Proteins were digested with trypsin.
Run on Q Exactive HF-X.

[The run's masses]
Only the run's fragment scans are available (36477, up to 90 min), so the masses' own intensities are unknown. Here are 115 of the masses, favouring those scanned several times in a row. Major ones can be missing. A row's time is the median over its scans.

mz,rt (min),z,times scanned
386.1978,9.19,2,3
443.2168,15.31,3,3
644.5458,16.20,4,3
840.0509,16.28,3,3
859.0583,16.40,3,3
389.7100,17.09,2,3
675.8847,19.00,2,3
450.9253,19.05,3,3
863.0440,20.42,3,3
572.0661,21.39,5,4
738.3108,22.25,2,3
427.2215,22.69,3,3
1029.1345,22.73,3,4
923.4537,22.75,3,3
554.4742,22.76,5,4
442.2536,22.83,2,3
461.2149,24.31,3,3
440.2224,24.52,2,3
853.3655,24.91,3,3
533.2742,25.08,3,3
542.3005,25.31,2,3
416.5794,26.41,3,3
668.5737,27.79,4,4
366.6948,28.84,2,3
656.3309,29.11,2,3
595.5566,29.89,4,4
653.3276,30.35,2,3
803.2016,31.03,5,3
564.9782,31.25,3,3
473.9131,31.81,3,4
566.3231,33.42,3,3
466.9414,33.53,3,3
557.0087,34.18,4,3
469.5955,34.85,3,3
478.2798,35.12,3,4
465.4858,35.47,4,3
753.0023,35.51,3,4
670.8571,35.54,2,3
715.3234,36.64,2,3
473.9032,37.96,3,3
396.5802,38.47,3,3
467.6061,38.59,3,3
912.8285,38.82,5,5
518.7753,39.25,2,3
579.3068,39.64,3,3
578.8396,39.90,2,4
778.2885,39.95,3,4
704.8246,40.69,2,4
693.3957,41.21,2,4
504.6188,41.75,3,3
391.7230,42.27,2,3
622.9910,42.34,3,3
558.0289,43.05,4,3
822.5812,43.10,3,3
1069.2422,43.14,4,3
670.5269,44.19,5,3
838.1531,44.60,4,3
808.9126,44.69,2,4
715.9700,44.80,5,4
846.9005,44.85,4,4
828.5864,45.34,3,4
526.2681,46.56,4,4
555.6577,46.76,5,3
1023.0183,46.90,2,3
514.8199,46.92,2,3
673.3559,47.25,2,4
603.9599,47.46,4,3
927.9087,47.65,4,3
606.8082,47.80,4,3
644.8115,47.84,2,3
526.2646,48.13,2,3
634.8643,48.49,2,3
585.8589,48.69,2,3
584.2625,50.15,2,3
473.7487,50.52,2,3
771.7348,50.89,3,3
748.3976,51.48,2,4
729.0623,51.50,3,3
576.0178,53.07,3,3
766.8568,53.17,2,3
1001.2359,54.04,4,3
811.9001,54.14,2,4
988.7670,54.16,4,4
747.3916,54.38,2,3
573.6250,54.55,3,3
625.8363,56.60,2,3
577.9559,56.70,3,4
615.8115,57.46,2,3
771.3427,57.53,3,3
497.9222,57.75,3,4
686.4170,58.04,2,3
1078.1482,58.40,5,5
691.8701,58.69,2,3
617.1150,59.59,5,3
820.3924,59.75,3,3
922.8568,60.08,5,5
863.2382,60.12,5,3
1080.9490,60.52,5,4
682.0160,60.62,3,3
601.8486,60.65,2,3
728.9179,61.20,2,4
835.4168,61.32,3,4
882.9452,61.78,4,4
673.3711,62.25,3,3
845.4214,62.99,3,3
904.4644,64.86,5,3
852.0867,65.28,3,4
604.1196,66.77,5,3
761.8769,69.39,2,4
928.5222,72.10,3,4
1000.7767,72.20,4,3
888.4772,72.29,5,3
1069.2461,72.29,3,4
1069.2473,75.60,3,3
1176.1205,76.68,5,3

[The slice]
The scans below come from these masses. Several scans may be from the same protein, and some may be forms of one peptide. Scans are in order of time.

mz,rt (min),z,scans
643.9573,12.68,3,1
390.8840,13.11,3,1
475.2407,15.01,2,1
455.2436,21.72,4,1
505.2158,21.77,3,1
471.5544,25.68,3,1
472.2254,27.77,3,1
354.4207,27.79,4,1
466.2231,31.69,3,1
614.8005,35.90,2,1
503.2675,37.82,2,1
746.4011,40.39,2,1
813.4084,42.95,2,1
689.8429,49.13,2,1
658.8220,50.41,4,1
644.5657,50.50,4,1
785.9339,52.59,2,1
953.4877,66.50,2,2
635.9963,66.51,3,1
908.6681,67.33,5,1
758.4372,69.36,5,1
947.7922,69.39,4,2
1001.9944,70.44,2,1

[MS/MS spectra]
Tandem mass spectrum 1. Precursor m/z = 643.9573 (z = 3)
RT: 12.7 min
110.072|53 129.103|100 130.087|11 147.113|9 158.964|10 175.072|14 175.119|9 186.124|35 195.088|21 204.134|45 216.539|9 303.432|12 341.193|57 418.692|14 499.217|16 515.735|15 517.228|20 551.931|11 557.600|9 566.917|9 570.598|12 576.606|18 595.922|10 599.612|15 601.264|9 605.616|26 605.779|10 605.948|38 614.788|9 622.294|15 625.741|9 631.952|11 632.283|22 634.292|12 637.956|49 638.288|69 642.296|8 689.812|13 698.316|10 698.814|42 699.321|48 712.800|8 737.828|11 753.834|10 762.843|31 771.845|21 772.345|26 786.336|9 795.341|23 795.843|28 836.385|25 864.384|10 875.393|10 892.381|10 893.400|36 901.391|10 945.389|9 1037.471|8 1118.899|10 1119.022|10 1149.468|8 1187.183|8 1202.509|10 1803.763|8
Best hit: DSGKEQGPTHGHGWDHGK
ID confidence: 99%
Not ruled out: n/a
Assignments: 110.072 -> imm(H); 129.103 -> y1-H2O+; 130.087 -> y1-NH3+; 147.113 -> y1+; 175.072 -> a2+; 186.124 -> y2-H2O+; 195.088 -> internal-HG; 204.134 -> y2+; 341.193 -> y3+; 418.692 -> y7++; 499.217 -> b5-H2O+; 515.735 -> y9++; 517.228 -> b5+; 557.600 -> y15+++; 576.606 -> y16+++; 605.616 -> y17+++; 605.779 -> y11-H2O++; 605.948 -> y17+++ 13C; 614.788 -> y11++; 634.292 -> y12-H2O++; 637.956 -> prec-H2O+++; 638.288 -> prec-NH3+++; 642.296 -> y5+; 698.316 -> y13-H2O++; 698.814 -> y13-NH3++; 699.321 -> y6+; 737.828 -> b14++; 762.843 -> y14-H2O++; 771.845 -> y14++; 772.345 -> y14++ 13C; 786.336 -> b15-H2O++; 795.341 -> b15++; 795.843 -> b15++ 13C; 836.385 -> y7+; 875.393 -> y8-H2O+; 892.381 -> b17++; 893.400 -> y8+; 1037.471 -> b10+

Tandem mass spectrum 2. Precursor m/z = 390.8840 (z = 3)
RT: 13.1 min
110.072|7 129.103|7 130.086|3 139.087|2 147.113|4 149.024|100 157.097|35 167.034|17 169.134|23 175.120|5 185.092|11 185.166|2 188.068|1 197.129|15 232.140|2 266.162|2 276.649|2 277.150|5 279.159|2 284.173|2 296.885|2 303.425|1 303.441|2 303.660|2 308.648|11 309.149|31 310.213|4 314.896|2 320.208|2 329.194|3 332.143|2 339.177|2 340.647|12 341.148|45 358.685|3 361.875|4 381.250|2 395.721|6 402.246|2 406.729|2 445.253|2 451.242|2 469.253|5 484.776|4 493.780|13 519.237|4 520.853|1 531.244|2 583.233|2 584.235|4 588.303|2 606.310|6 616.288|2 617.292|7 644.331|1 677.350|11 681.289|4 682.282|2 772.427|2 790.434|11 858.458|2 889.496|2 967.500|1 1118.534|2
Best hit: SPPVIAHGQHK
ID confidence: 99%
Not ruled out: n/a
Assignments: 110.072 -> imm(H); 129.103 -> y1-H2O+; 130.086 -> y1-NH3+; 147.113 -> y1+; 157.097 -> a2+; 185.092 -> b2+; 266.162 -> y2-H2O+; 284.173 -> y2+; 303.660 -> y5++; 310.213 -> internal-PVI; 339.177 -> y6++; 361.875 -> y10+++; 381.250 -> internal-PVIA; 395.721 -> y7++; 445.253 -> y8++; 451.242 -> y4-H2O+; 469.253 -> y4+; 493.780 -> y9++; 606.310 -> y5+; 677.350 -> y6+; 790.434 -> y7+; 889.496 -> y8+

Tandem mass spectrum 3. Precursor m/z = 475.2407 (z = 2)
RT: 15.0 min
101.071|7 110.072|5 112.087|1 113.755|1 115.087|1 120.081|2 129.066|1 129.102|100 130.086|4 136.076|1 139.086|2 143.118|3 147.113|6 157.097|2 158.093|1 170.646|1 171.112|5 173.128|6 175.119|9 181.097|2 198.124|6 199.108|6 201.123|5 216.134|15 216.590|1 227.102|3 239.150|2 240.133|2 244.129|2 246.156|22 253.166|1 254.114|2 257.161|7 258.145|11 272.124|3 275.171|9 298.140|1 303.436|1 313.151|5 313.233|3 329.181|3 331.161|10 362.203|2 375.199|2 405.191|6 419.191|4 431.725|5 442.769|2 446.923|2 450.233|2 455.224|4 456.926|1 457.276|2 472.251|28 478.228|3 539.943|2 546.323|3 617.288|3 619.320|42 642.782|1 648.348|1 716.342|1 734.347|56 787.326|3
Best hit: SKDFPEAR
ID confidence: 99%
Not ruled out: n/a
Assignments: 112.087 -> imm(R-NH3); 120.081 -> imm(F); 158.093 -> y1-NH3+; 175.119 -> y1+; 198.124 -> b2-H2O+; 199.108 -> b2-NH3+; 216.134 -> b2+; 227.102 -> internal-PE; 244.129 -> internal-KD; 246.156 -> y2+; 298.140 -> internal-PEA; 313.151 -> b3-H2O+; 331.161 -> b3+; 375.199 -> y3+; 431.725 -> y7++; 450.233 -> a4+; 455.224 -> y4-NH3+; 472.251 -> y4+; 478.228 -> b4+; 619.320 -> y5+; 716.342 -> y6-H2O+; 734.347 -> y6+

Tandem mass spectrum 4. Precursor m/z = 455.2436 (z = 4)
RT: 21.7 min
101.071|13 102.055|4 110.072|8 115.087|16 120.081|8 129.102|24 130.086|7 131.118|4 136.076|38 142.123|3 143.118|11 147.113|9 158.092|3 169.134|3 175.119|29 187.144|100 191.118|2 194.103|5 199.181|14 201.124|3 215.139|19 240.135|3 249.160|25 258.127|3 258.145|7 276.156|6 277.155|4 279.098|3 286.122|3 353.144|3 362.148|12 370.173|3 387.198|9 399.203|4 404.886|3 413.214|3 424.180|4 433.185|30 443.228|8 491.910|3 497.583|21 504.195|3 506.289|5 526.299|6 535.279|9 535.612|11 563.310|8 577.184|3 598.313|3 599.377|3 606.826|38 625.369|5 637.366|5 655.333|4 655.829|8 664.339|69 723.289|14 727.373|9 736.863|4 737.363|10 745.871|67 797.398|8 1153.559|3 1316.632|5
Best hit: TLIYN(+0.98)SNKRPSGVPDR
ID confidence: 99%
Not ruled out: n/a
Assignments: 136.076 -> imm(Y); 158.092 -> y1-NH3+; 175.119 -> y1+; 187.144 -> a2+; 194.103 -> y3++; 215.139 -> b2+; 249.160 -> internal-IY-CO; 277.155 -> internal-IY; 279.098 -> internal-YN(+0.98); 370.173 -> y3-NH3+; 387.198 -> y3+; 404.886 -> y11+++; 443.228 -> y12+++; 497.583 -> y13+++; 506.289 -> y9++; 535.279 -> y14+++; 535.612 -> y14+++ 13C; 563.310 -> y10++; 598.313 -> y11-NH3++; 606.826 -> y11++; 655.333 -> y12-H2O++; 655.829 -> y12-NH3++; 664.339 -> y12++; 727.373 -> y7+; 736.863 -> y13-H2O++; 737.363 -> y13-NH3++; 745.871 -> y13++

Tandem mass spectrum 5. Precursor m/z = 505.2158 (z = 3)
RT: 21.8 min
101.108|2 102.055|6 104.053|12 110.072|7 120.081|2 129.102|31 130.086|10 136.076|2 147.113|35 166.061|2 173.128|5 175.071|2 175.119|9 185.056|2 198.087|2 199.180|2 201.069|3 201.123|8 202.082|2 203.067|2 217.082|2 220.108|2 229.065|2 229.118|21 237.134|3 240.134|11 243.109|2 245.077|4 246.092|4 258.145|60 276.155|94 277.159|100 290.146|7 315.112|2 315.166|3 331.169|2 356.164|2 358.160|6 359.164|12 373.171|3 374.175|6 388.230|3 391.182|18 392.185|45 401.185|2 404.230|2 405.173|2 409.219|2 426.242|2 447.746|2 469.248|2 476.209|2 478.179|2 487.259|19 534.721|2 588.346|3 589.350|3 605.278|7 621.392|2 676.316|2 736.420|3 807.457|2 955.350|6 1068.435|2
Best hit: MNSLLGC(+119.00)APHQHS
ID confidence: 40%
Not ruled out: n/a
Assignments: 104.053 -> imm(M); 110.072 -> imm(H); 229.065 -> b2-NH3+; 243.109 -> y2+; 246.092 -> b2+; 315.112 -> b3-H2O+; 478.179 -> y8++; 534.721 -> y9++; 605.278 -> y5+; 676.316 -> y6+; 955.350 -> y8+; 1068.435 -> y9+

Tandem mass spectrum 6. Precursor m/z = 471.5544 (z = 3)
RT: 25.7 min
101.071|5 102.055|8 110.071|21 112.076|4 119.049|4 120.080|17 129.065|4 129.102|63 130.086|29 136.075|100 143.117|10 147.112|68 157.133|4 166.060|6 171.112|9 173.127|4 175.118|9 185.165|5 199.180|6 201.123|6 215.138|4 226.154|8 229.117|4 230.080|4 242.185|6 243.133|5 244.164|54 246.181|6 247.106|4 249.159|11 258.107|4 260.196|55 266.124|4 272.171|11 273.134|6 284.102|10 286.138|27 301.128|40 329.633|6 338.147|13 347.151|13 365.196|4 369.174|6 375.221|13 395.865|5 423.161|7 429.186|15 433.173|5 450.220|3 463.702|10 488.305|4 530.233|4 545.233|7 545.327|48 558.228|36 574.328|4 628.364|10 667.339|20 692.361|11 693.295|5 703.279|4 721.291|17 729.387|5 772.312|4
Best hit: YHQEYM(+15.99)GLDLK
ID confidence: 99%
Not ruled out: n/a
Assignments: 101.071 -> imm(Q); 102.055 -> imm(E); 110.071 -> imm(H); 129.102 -> y1-H2O+; 130.086 -> y1-NH3+; 136.075 -> imm(Y); 143.117 -> internal-GL-CO; 147.112 -> y1+; 171.112 -> internal-GL; 201.123 -> internal-LD-CO; 229.117 -> internal-LD; 242.185 -> y2-H2O+; 258.107 -> internal-QE; 260.196 -> y2+; 266.124 -> internal-HQ; 273.134 -> a2+; 286.138 -> internal-GLD; 301.128 -> b2+; 375.221 -> y3+; 429.186 -> b3+; 433.173 -> internal-M(+15.99)GLD; 450.220 -> prec-CH4SO+++; 488.305 -> y4+; 530.233 -> a4+; 545.327 -> y5+; 558.228 -> b4+; 628.364 -> y6-CH4SO+; 692.361 -> y6+; 693.295 -> a5+; 703.279 -> b5-H2O+; 721.291 -> b5+

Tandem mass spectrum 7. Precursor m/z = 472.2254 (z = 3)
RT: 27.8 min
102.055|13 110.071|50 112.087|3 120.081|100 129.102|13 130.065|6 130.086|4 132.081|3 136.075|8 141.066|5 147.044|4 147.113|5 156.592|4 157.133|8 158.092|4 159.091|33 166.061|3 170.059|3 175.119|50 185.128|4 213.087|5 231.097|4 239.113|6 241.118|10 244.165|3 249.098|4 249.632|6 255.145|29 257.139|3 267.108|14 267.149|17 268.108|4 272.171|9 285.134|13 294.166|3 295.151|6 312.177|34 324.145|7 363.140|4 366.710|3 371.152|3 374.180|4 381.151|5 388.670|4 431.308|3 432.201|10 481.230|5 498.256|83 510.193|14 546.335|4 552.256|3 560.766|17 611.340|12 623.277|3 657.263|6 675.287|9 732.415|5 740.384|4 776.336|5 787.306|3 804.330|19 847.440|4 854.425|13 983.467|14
Best hit: FFHENEIWHR
ID confidence: 99%
Not ruled out: n/a
Assignments: 102.055 -> imm(E); 110.071 -> imm(H); 112.087 -> imm(R-NH3); 120.081 -> imm(F); 156.592 -> y2++; 158.092 -> y1-NH3+; 159.091 -> imm(W); 175.119 -> y1+; 239.113 -> internal-HE-CO; 241.118 -> y3-NH3++; 249.098 -> internal-HE-H2O; 249.632 -> y3++; 257.139 -> internal-FH-CO; 267.108 -> internal-HE; 267.149 -> a2+; 285.134 -> internal-FH; 294.166 -> y2-H2O+; 295.151 -> y2-NH3+; 312.177 -> y2+; 324.145 -> internal-WH; 363.140 -> internal-HEN-H2O; 374.180 -> y8+++; 381.151 -> internal-HEN; 432.201 -> b3+; 481.230 -> y3-NH3+; 498.256 -> y3+; 510.193 -> internal-HENE; 560.766 -> y8++; 611.340 -> y4+; 675.287 -> b5+; 740.384 -> y5+; 776.336 -> a6+; 787.306 -> b6-NH3+; 804.330 -> b6+; 854.425 -> y6+; 983.467 -> y7+

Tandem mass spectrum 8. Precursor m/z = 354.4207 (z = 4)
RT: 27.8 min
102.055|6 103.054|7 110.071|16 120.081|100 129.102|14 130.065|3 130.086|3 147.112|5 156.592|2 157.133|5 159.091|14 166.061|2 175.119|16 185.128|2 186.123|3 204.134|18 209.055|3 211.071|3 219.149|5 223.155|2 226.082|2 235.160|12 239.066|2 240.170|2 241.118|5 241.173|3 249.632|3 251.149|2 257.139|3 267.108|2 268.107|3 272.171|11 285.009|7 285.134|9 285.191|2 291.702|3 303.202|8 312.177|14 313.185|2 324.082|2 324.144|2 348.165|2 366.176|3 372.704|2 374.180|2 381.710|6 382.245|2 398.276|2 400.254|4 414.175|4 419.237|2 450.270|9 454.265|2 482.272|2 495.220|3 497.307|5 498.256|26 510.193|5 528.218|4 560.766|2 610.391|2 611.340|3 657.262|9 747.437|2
The same neutral mass as scan 7, at another charge and at about the same time. Shared peaks include scan 7's y1+, y2+, y2++, y3+, y3++, y4+, y8++ and y8+++.
Best hit: FFHENEIWHR
ID confidence: 99%
Not ruled out: n/a
Assignments: 102.055 -> imm(E); 110.071 -> imm(H); 120.081 -> imm(F); 156.592 -> y2++; 159.091 -> imm(W); 175.119 -> y1+; 241.118 -> y3-NH3++; 249.632 -> y3++; 257.139 -> internal-FH-CO; 267.108 -> internal-HE; 285.134 -> internal-FH; 312.177 -> y2+; 324.144 -> internal-WH; 374.180 -> y8+++; 414.175 -> internal-FHE; 498.256 -> y3+; 510.193 -> internal-HENE; 528.218 -> internal-FHEN; 560.766 -> y8++; 611.340 -> y4+

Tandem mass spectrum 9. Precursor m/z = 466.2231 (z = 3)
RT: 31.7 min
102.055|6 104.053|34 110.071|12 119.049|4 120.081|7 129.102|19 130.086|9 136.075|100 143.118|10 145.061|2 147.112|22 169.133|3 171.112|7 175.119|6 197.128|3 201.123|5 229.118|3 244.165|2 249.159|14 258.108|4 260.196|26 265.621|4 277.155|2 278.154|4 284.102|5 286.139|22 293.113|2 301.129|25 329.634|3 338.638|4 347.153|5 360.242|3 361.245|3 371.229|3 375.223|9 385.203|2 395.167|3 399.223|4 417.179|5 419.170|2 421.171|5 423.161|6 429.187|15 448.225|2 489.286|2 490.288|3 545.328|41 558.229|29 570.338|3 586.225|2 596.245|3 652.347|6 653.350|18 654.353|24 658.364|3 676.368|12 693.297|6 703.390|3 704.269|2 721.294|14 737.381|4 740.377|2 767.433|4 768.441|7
Relative to scan 6, the neutral mass is about 15.99 Da lighter. Recurring here: scan 6's b2+, b3+, b4+, b5+, y1+, y2+, y3+ and y5+. Shifted by that mass: that scan's y6+ to 676.368.
Best hit: YHQEYMGLDLK
ID confidence: 99%
Not ruled out: n/a
Assignments: 102.055 -> imm(E); 104.053 -> imm(M); 110.071 -> imm(H); 129.102 -> y1-H2O+; 130.086 -> y1-NH3+; 136.075 -> imm(Y); 143.118 -> internal-GL-CO; 147.112 -> y1+; 171.112 -> internal-GL; 201.123 -> internal-LD-CO; 229.118 -> internal-LD; 258.108 -> internal-QE; 260.196 -> y2+; 286.139 -> internal-GLD; 293.113 -> internal-EY; 301.129 -> b2+; 375.223 -> y3+; 395.167 -> internal-HQE; 399.223 -> internal-GLDL; 417.179 -> internal-MGLD; 421.171 -> internal-QEY; 429.187 -> b3+; 545.328 -> y5+; 558.229 -> b4+; 658.364 -> y6-H2O+; 676.368 -> y6+; 693.297 -> a5+; 704.269 -> b5-NH3+; 721.294 -> b5+

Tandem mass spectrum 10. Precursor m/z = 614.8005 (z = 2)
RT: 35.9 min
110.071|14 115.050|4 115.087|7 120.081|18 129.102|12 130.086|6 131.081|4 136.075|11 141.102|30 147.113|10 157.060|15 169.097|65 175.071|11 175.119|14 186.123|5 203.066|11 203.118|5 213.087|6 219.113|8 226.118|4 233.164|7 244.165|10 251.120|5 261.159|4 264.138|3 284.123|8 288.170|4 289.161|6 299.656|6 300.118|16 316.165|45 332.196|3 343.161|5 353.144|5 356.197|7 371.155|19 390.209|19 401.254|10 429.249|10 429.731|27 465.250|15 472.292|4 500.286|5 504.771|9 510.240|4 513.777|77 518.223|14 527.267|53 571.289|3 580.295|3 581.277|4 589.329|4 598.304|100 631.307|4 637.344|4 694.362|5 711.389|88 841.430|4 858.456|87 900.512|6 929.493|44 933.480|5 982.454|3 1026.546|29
Best hit: SDPAFLAHTNR
ID confidence: 90%
Not ruled out: n/a
Assignments: 110.071 -> imm(H); 120.081 -> imm(F); 141.102 -> internal-PA-CO; 169.097 -> internal-PA; 175.071 -> a2+; 175.119 -> y1+; 203.066 -> b2+; 213.087 -> internal-DP; 219.113 -> internal-AF; 233.164 -> internal-FL-CO; 261.159 -> internal-FL; 284.123 -> internal-DPA; 289.161 -> y2+; 299.656 -> y5++; 300.118 -> b3+; 316.165 -> internal-PAF; 332.196 -> internal-AFL; 343.161 -> a4+; 353.144 -> b4-H2O+; 356.197 -> y6++; 371.155 -> b4+; 390.209 -> y3+; 429.249 -> internal-PAFL; 429.731 -> y7++; 465.250 -> y8++; 500.286 -> internal-PAFLA; 504.771 -> y9-H2O++; 510.240 -> y4-NH3+; 513.777 -> y9++; 518.223 -> b5+; 527.267 -> y4+; 571.289 -> y10++; 580.295 -> y5-H2O+; 581.277 -> y5-NH3+; 598.304 -> y5+; 631.307 -> b6+; 637.344 -> internal-PAFLAH; 694.362 -> y6-NH3+; 711.389 -> y6+; 841.430 -> y7-NH3+; 858.456 -> y7+; 929.493 -> y8+; 1026.546 -> y9+

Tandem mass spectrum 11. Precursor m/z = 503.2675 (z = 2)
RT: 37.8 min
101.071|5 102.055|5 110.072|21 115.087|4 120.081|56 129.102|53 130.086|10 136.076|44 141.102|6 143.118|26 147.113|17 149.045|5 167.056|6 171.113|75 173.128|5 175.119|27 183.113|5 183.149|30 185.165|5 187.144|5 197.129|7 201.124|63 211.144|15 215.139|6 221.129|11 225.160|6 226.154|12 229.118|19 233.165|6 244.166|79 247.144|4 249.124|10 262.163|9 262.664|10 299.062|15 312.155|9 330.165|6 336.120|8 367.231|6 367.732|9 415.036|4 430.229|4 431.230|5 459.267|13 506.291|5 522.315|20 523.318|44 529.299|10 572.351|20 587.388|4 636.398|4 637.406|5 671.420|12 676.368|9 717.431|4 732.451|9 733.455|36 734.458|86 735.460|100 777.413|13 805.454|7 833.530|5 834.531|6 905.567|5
Best hit: DLTFVADPK
ID confidence: 99%
Not ruled out: n/a
Assignments: 120.081 -> imm(F); 129.102 -> y1-H2O+; 130.086 -> y1-NH3+; 147.113 -> y1+; 201.124 -> a2+; 226.154 -> y2-H2O+; 229.118 -> b2+; 244.166 -> y2+; 312.155 -> b3-H2O+; 330.165 -> b3+; 430.229 -> y4+; 529.299 -> y5+; 676.368 -> y6+; 777.413 -> y7+

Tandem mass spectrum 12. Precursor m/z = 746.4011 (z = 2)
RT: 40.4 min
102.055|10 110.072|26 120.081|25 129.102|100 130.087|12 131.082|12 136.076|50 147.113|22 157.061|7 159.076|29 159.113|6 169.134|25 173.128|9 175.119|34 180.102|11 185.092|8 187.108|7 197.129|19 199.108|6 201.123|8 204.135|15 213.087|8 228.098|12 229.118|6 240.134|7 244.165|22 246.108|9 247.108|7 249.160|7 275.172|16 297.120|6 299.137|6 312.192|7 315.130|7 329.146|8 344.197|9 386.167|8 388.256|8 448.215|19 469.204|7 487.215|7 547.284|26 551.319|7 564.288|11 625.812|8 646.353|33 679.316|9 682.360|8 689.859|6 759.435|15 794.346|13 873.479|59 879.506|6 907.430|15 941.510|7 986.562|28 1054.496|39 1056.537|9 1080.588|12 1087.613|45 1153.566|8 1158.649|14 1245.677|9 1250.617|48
Best hit: IKPVFIDDANFGR
ID confidence: 99%
Not ruled out: n/a
Assignments: 120.081 -> imm(F); 175.119 -> y1+; 344.197 -> internal-PVF; 564.288 -> y5+; 625.812 -> y11++; 679.316 -> y6+; 689.859 -> y12++; 794.346 -> y7+; 907.430 -> y8+; 1054.496 -> y9+; 1153.566 -> y10+; 1250.617 -> y11+
Further peaks fit a co-eluting peptide: SASSATINLVVSADR (2+), giving 159.076 -> b2+; 246.108 -> b3+; 448.215 -> y4+; 547.284 -> y5+; 646.353 -> y6+; 759.435 -> y7+; 873.479 -> y8+; 986.562 -> y9+; 1087.613 -> y10+; 1158.649 -> y11+; 1245.677 -> y12+

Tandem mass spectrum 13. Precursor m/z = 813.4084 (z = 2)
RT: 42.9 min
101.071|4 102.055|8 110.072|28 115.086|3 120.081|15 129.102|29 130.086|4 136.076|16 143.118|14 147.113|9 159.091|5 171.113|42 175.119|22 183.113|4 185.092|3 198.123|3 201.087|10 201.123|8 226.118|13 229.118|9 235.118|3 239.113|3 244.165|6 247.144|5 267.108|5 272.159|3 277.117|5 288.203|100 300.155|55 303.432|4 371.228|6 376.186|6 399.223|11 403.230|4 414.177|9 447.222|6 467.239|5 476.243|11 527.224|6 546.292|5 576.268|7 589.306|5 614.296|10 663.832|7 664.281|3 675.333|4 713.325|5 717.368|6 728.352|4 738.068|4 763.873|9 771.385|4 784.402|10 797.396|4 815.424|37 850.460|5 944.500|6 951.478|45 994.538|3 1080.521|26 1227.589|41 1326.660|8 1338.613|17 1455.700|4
Best hit: VAEVFEHPQWDLR
ID confidence: 99%
Not ruled out: n/a
Assignments: 101.071 -> imm(Q); 102.055 -> imm(E); 110.072 -> imm(H); 120.081 -> imm(F); 143.118 -> a2+; 159.091 -> imm(W); 171.113 -> b2+; 175.119 -> y1+; 198.123 -> internal-PQ-CO; 201.087 -> internal-AE; 201.123 -> internal-EV-CO; 226.118 -> internal-PQ; 229.118 -> internal-EV; 235.118 -> internal-HP; 239.113 -> internal-EH-CO; 247.144 -> internal-VF; 267.108 -> internal-EH; 272.159 -> a3+; 277.117 -> internal-FE; 288.203 -> y2+; 300.155 -> b3+; 371.228 -> a4+; 376.186 -> internal-EVF; 399.223 -> b4+; 403.230 -> y3+; 414.177 -> internal-FEH; 447.222 -> internal-AEVF; 467.239 -> y7-H2O++; 476.243 -> y7++; 527.224 -> internal-PQWD; 546.292 -> b5+; 589.306 -> y4+; 614.296 -> y9++; 663.832 -> y10++; 675.333 -> b6+; 717.368 -> y5+; 728.352 -> y11++; 763.873 -> y12++; 797.396 -> y6-NH3+; 951.478 -> y7+; 1080.521 -> y8+; 1227.589 -> y9+; 1326.660 -> y10+; 1338.613 -> b11+; 1455.700 -> y11+

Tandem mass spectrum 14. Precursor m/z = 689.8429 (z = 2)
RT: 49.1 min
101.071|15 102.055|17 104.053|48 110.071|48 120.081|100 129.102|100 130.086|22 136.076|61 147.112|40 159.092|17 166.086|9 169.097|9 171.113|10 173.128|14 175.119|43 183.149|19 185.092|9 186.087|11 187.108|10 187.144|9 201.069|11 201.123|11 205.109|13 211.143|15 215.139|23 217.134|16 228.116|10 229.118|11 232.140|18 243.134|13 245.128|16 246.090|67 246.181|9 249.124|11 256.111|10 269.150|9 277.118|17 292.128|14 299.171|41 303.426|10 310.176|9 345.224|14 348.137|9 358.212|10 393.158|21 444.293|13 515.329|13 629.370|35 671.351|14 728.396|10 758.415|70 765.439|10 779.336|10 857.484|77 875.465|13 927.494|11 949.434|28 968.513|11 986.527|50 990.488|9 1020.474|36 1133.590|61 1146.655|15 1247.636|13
Best hit: MNFEVENAVLGR
ID confidence: 99%
Not ruled out: n/a
Assignments: 102.055 -> imm(E); 104.053 -> imm(M); 120.081 -> imm(F); 171.113 -> internal-AV; 175.119 -> y1+; 186.087 -> internal-NA; 201.123 -> internal-EV-CO; 229.118 -> internal-EV; 232.140 -> y2+; 246.090 -> b2+; 249.124 -> internal-FE-CO; 277.118 -> internal-FE; 345.224 -> y3+; 393.158 -> b3+; 444.293 -> y4+; 515.329 -> y5+; 629.370 -> y6+; 758.415 -> y7+; 857.484 -> y8+; 968.513 -> y9-H2O+; 986.527 -> y9+; 1133.590 -> y10+; 1247.636 -> y11+

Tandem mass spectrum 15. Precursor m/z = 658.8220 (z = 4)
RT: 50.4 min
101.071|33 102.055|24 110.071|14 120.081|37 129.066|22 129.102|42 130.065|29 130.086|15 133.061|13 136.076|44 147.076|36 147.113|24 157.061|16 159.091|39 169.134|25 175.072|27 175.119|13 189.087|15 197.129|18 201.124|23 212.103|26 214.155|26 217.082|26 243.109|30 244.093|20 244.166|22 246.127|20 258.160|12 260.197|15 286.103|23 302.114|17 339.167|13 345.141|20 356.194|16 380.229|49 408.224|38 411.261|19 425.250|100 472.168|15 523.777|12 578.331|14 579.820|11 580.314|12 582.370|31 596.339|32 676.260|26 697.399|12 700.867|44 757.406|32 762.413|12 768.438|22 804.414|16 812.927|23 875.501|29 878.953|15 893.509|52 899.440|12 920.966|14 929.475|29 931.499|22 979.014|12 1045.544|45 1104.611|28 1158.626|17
Best hit: SSEADWVTDQLNQINYADHK(+57.02)LK
ID confidence: 40%
Not ruled out: SSEADWVTDQLNQINYADH(+57.02)KLK, probability 35%
Localization is not certain.
Assignments, taking the likeliest candidate: 101.071 -> imm(Q); 102.055 -> imm(E); 110.071 -> imm(H); 129.102 -> y1-H2O+; 130.086 -> y1-NH3+; 136.076 -> imm(Y); 147.076 -> a2+; 147.113 -> y1+; 157.061 -> b2-H2O+; 159.091 -> imm(W); 175.072 -> b2+; 260.197 -> y2+; 286.103 -> b3-H2O+; 345.141 -> internal-TDQ; 356.194 -> internal-QLN; 472.168 -> b5-H2O+; 579.820 -> y9++; 582.370 -> y4+; 676.260 -> b6+; 697.399 -> y5+; 700.867 -> y11++; 757.406 -> y12++; 768.438 -> y6+; 812.927 -> y13-NH3++; 878.953 -> y14++; 920.966 -> y15-NH3++; 929.475 -> y15++; 931.499 -> y7+; 979.014 -> y16++; 1045.544 -> y8+; 1158.626 -> y9+

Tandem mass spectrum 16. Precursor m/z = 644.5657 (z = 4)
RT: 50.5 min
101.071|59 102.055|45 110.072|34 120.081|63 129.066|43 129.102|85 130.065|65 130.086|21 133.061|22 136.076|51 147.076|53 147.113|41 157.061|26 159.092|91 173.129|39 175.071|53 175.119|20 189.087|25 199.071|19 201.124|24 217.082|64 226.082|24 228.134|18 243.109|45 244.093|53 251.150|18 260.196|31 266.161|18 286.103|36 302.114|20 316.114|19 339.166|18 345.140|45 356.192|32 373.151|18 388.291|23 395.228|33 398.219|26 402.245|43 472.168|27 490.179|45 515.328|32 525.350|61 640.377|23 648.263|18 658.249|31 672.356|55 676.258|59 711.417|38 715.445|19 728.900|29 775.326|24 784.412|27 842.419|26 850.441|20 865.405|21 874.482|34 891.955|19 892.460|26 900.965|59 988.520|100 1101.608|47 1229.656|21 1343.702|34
Best hit: SSEADWVTDQLNQINYADHKLK
ID confidence: 99%
Not ruled out: n/a
Assignments: 101.071 -> imm(Q); 102.055 -> imm(E); 110.072 -> imm(H); 129.102 -> y1-H2O+; 130.086 -> y1-NH3+; 136.076 -> imm(Y); 147.076 -> a2+; 147.113 -> y1+; 157.061 -> b2-H2O+; 159.092 -> imm(W); 173.129 -> internal-VT-CO; 175.071 -> b2+; 189.087 -> internal-SE-CO; 199.071 -> internal-SE-H2O; 201.124 -> internal-VT; 217.082 -> internal-SE; 228.134 -> internal-LN; 243.109 -> internal-NQ; 244.093 -> internal-DQ; 260.196 -> y2+; 266.161 -> internal-HK; 286.103 -> b3-H2O+; 302.114 -> internal-DW; 316.114 -> internal-EAD; 345.140 -> internal-TDQ; 356.192 -> internal-QLN; 373.151 -> internal-ADW; 388.291 -> y3+; 472.168 -> b5-H2O+; 490.179 -> b5+; 525.350 -> y4+; 640.377 -> y5+; 648.263 -> a6+; 658.249 -> b6-H2O+; 672.356 -> y11++; 676.258 -> b6+; 711.417 -> y6+; 728.900 -> y12++; 775.326 -> b7+; 784.412 -> y13-NH3++; 850.441 -> y14++; 874.482 -> y7+; 891.955 -> y15-H2O++; 892.460 -> y15-NH3++; 900.965 -> y15++; 988.520 -> y8+; 1101.608 -> y9+; 1229.656 -> y10+; 1343.702 -> y11+

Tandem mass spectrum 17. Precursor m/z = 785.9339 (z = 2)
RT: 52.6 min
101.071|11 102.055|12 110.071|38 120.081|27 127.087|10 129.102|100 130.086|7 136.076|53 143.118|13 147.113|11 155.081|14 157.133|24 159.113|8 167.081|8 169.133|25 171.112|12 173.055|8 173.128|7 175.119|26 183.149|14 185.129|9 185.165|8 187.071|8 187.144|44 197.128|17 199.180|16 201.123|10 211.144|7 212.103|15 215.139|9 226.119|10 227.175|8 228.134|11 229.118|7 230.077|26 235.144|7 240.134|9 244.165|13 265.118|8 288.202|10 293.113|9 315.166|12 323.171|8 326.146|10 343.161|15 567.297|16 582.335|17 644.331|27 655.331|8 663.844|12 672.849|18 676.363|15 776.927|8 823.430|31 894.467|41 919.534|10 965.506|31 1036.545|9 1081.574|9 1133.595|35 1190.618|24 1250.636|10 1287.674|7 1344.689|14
Best hit: LLGPGPAAAFSVSVER
ID confidence: 99%
Not ruled out: n/a
Assignments: 102.055 -> imm(E); 120.081 -> imm(F); 175.119 -> y1+; 199.180 -> a2+; 212.103 -> internal-GPG; 226.119 -> internal-GPA; 227.175 -> b2+; 240.134 -> internal-PAA; 323.171 -> internal-PGPA; 567.297 -> y11++; 663.844 -> y14-H2O++; 672.849 -> y14++; 676.363 -> y6+; 776.927 -> prec-H2O++; 823.430 -> y7+; 894.467 -> y8+; 965.506 -> y9+; 1036.545 -> y10+; 1133.595 -> y11+; 1190.618 -> y12+; 1287.674 -> y13+; 1344.689 -> y14+

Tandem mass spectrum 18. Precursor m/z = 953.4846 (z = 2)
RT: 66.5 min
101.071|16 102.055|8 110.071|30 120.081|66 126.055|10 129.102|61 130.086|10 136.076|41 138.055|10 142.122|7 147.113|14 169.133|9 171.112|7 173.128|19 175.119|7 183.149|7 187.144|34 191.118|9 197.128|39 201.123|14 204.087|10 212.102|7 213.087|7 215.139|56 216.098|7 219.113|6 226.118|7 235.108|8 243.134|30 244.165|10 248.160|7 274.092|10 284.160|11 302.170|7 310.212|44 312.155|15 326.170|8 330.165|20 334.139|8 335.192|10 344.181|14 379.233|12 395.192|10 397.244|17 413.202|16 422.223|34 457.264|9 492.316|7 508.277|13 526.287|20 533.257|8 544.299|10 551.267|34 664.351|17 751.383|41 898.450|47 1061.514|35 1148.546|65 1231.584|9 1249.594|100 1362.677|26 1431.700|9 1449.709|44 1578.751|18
Best hit: LTLESLTSYFSIESSTK
ID confidence: 99%
Not ruled out: n/a
Assignments: 102.055 -> imm(E); 120.081 -> imm(F); 129.102 -> y1-H2O+; 130.086 -> y1-NH3+; 136.076 -> imm(Y); 147.113 -> y1+; 173.128 -> internal-SL-CO; 187.144 -> a2+; 197.128 -> b2-H2O+; 201.123 -> internal-SL; 215.139 -> b2+; 235.108 -> internal-FS; 243.134 -> internal-LE; 248.160 -> y2+; 284.160 -> internal-SLT-H2O; 302.170 -> internal-SLT; 310.212 -> b3-H2O+; 312.155 -> internal-LES-H2O; 326.170 -> internal-TLE-H2O; 330.165 -> internal-LES; 335.192 -> y3+; 344.181 -> internal-TLE; 422.223 -> y4+; 457.264 -> b4+; 526.287 -> b5-H2O+; 533.257 -> y5-H2O+; 544.299 -> b5+; 551.267 -> y5+; 664.351 -> y6+; 751.383 -> y7+; 898.450 -> y8+; 1061.514 -> y9+; 1148.546 -> y10+; 1231.584 -> y11-H2O+; 1249.594 -> y11+; 1362.677 -> y12+; 1431.700 -> y13-H2O+; 1449.709 -> y13+; 1578.751 -> y14+

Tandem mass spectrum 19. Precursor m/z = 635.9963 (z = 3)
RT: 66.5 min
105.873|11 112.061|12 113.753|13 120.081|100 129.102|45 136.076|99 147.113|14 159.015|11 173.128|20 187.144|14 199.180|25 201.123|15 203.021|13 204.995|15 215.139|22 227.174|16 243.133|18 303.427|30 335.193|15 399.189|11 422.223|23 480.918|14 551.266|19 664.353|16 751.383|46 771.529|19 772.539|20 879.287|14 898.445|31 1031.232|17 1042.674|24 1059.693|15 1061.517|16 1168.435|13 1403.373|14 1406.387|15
Same neutral mass as scan 18, at another charge and at about the same time. The peaks in common include scan 18's y1+, y3+, y4+, y5+, y6+, y7+, y8+ and y9+.
Best hit: LTLESLTSYFSIESSTK
ID confidence: 99%
Not ruled out: n/a
Assignments: 120.081 -> imm(F); 129.102 -> y1-H2O+; 136.076 -> imm(Y); 147.113 -> y1+; 173.128 -> internal-SL-CO; 187.144 -> a2+; 201.123 -> internal-SL; 215.139 -> b2+; 243.133 -> internal-LE; 335.193 -> y3+; 422.223 -> y4+; 551.266 -> y5+; 664.353 -> y6+; 751.383 -> y7+; 898.445 -> y8+; 1061.517 -> y9+

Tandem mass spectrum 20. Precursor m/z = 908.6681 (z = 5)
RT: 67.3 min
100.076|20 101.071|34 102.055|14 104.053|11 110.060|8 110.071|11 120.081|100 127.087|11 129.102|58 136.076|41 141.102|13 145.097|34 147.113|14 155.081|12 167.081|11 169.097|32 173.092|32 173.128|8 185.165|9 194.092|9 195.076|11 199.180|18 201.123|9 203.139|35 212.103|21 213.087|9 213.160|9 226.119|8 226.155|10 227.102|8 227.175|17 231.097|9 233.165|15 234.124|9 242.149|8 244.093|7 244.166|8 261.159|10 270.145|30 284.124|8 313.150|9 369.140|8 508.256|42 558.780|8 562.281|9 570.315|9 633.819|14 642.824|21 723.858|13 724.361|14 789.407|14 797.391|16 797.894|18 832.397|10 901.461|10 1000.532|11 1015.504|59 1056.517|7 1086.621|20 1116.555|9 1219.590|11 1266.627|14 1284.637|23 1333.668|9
Best hit: ILEDVKQDDYLNFILFSGDVTTWKDSLVPATPENIQEASK
ID confidence: 90%
Not ruled out: n/a
Assignments: 101.071 -> imm(Q); 102.055 -> imm(E); 120.081 -> imm(F); 129.102 -> y1-H2O+; 136.076 -> imm(Y); 141.102 -> internal-PA-CO; 145.097 -> internal-AT-CO; 147.113 -> y1+; 155.081 -> internal-AT-H2O; 169.097 -> internal-PA; 173.092 -> internal-AT; 173.128 -> internal-VT-CO; 185.165 -> internal-LV-CO; 199.180 -> a2+; 201.123 -> internal-VT; 213.160 -> internal-LV; 227.102 -> internal-PE; 227.175 -> b2+; 233.165 -> internal-FI-CO; 242.149 -> internal-IQ; 244.093 -> internal-QD; 261.159 -> internal-FI; 270.145 -> internal-PAT; 508.256 -> y9++; 558.780 -> y10++; 562.281 -> y5+; 570.315 -> b5+; 633.819 -> y12-H2O++; 642.824 -> y12++; 723.858 -> b12++; 724.361 -> b12++ 13C; 789.407 -> y7+; 797.391 -> b13++; 797.894 -> b13++ 13C; 901.461 -> b15-H2O++; 1015.504 -> y9+; 1056.517 -> b9+; 1116.555 -> y10+; 1219.590 -> b10+; 1266.627 -> y12-H2O+; 1284.637 -> y12+

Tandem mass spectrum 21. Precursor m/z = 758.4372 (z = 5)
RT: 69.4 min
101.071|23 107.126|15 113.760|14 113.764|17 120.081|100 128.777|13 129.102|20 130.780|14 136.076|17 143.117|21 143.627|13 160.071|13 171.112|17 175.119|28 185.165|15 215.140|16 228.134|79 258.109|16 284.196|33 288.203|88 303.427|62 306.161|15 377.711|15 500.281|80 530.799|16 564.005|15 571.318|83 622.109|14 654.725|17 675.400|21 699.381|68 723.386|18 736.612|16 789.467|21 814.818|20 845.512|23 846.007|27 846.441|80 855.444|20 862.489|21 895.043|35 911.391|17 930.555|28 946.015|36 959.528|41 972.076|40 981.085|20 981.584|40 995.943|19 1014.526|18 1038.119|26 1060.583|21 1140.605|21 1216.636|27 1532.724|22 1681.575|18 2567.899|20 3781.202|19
Best hit: VQLPKLHLKYQLDLVATLSQLGLQELFQAPDLR
ID confidence: 90%
Not ruled out: n/a
Assignments: 101.071 -> imm(Q); 120.081 -> imm(F); 136.076 -> imm(Y); 143.117 -> internal-VA-CO; 171.112 -> internal-VA; 175.119 -> y1+; 215.140 -> internal-TL; 228.134 -> b2+; 258.109 -> internal-QE; 284.196 -> internal-LVA; 288.203 -> y2+; 500.281 -> y4+; 564.005 -> b14+++; 571.318 -> y5+; 699.381 -> y6+; 845.512 -> b14++; 846.007 -> b14++ 13C; 846.441 -> y7+; 895.043 -> b15++; 930.555 -> b16++; 959.528 -> y8+; 972.076 -> b17-H2O++; 981.085 -> b17++; 981.584 -> b26+++; 1216.636 -> y10+

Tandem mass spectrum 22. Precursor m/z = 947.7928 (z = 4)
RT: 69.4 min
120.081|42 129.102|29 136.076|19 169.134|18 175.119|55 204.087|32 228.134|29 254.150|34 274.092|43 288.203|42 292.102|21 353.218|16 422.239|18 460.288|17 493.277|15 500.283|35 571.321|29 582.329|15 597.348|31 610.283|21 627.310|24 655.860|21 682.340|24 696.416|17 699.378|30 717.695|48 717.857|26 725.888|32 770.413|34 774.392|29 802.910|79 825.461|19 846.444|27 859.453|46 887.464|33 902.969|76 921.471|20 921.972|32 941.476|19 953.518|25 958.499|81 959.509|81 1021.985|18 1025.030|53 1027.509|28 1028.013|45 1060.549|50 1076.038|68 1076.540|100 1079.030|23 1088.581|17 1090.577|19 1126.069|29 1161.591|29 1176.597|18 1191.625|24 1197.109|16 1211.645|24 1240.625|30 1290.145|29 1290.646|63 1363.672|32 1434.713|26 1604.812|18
The same neutral mass as scan 21, in a different charge state and at about the same time. Recurring here: that scan's b2+, y1+, y2+, y4+, y5+, y6+ and y7+.
Best hit: VQLPKLHLKYQLDLVATLSQLGLQELFQAPDLR
ID confidence: 90%
Not ruled out: n/a
Assignments: 120.081 -> imm(F); 136.076 -> imm(Y); 175.119 -> y1+; 228.134 -> b2+; 288.203 -> y2+; 500.283 -> y4+; 571.321 -> y5+; 699.378 -> y6+; 846.444 -> y7+; 1088.581 -> y9+
Further peaks fit a co-eluting peptide: VGAADNVFLAPVGVSAAMAMLSLGLAGDTHQEVHTALR (4+), giving 460.288 -> y4+; 597.348 -> y5+; 627.310 -> b7+; 696.416 -> y6+; 825.461 -> y7+; 887.464 -> b9+; 953.518 -> y8+; 958.499 -> b10+; 1090.577 -> y9+; 1191.625 -> y10+; 1211.645 -> b13+; 1363.672 -> y12+; 1434.713 -> y13+; 1604.812 -> y15+

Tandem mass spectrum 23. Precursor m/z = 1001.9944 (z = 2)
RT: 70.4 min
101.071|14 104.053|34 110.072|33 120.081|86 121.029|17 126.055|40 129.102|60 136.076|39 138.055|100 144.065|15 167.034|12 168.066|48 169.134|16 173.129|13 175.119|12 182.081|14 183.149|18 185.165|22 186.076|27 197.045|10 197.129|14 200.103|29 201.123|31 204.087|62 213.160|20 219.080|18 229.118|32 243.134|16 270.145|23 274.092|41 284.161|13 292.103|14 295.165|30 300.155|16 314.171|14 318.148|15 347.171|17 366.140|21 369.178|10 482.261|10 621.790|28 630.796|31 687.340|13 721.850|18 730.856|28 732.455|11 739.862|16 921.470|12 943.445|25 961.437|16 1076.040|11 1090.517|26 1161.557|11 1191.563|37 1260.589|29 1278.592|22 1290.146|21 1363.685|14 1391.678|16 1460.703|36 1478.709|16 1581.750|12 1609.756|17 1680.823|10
Best hit: DLASLGRDDFTSLSMVLY
ID confidence: 99%
Not ruled out: n/a
Assignments: 104.053 -> imm(M); 120.081 -> imm(F); 136.076 -> imm(Y); 182.081 -> y1+; 201.123 -> a2+; 229.118 -> b2+; 295.165 -> y2+; 300.155 -> b3+; 318.148 -> internal-SMV; 369.178 -> b4-H2O+; 482.261 -> b5-H2O+; 630.796 -> b12-H2O++; 687.340 -> b13-H2O++; 730.856 -> b14-H2O++; 739.862 -> b14++; 943.445 -> b9+; 1090.517 -> b10+; 1191.563 -> b11+; 1260.589 -> b12-H2O+; 1278.592 -> b12+; 1363.685 -> a13+; 1391.678 -> b13+; 1460.703 -> b14-H2O+; 1478.709 -> b14+; 1581.750 -> a15+; 1609.756 -> b15+

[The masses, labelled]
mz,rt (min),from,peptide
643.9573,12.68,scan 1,DSGKEQGPTHGHGWDHGK
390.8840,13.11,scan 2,SPPVIAHGQHK
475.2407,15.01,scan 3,SKDFPEAR
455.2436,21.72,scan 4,TLIYN(+0.98)SNKRPSGVPDR
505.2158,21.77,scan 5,MNSLLGC(+119.00)APHQHS (only a guess)
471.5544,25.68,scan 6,YHQEYM(+15.99)GLDLK
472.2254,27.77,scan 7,FFHENEIWHR
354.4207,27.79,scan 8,FFHENEIWHR
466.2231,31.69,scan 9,YHQEYMGLDLK
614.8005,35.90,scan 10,SDPAFLAHTNR
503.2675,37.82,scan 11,DLTFVADPK
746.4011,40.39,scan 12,IKPVFIDDANFGR
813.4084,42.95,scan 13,VAEVFEHPQWDLR
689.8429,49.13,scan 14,MNFEVENAVLGR
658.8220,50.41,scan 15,SSEADWVTDQLNQINYADHK(+57.02)LK (only a guess)
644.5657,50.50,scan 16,SSEADWVTDQLNQINYADHKLK
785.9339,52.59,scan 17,LLGPGPAAAFSVSVER
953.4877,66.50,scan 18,LTLESLTSYFSIESSTK
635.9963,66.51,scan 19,LTLESLTSYFSIESSTK
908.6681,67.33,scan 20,ILEDVKQDDYLNFILFSGDVTTWKDSLVPATPENIQEASK
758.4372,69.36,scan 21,VQLPKLHLKYQLDLVATLSQLGLQELFQAPDLR
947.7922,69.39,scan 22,VQLPKLHLKYQLDLVATLSQLGLQELFQAPDLR
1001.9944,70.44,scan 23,DLASLGRDDFTSLSMVLY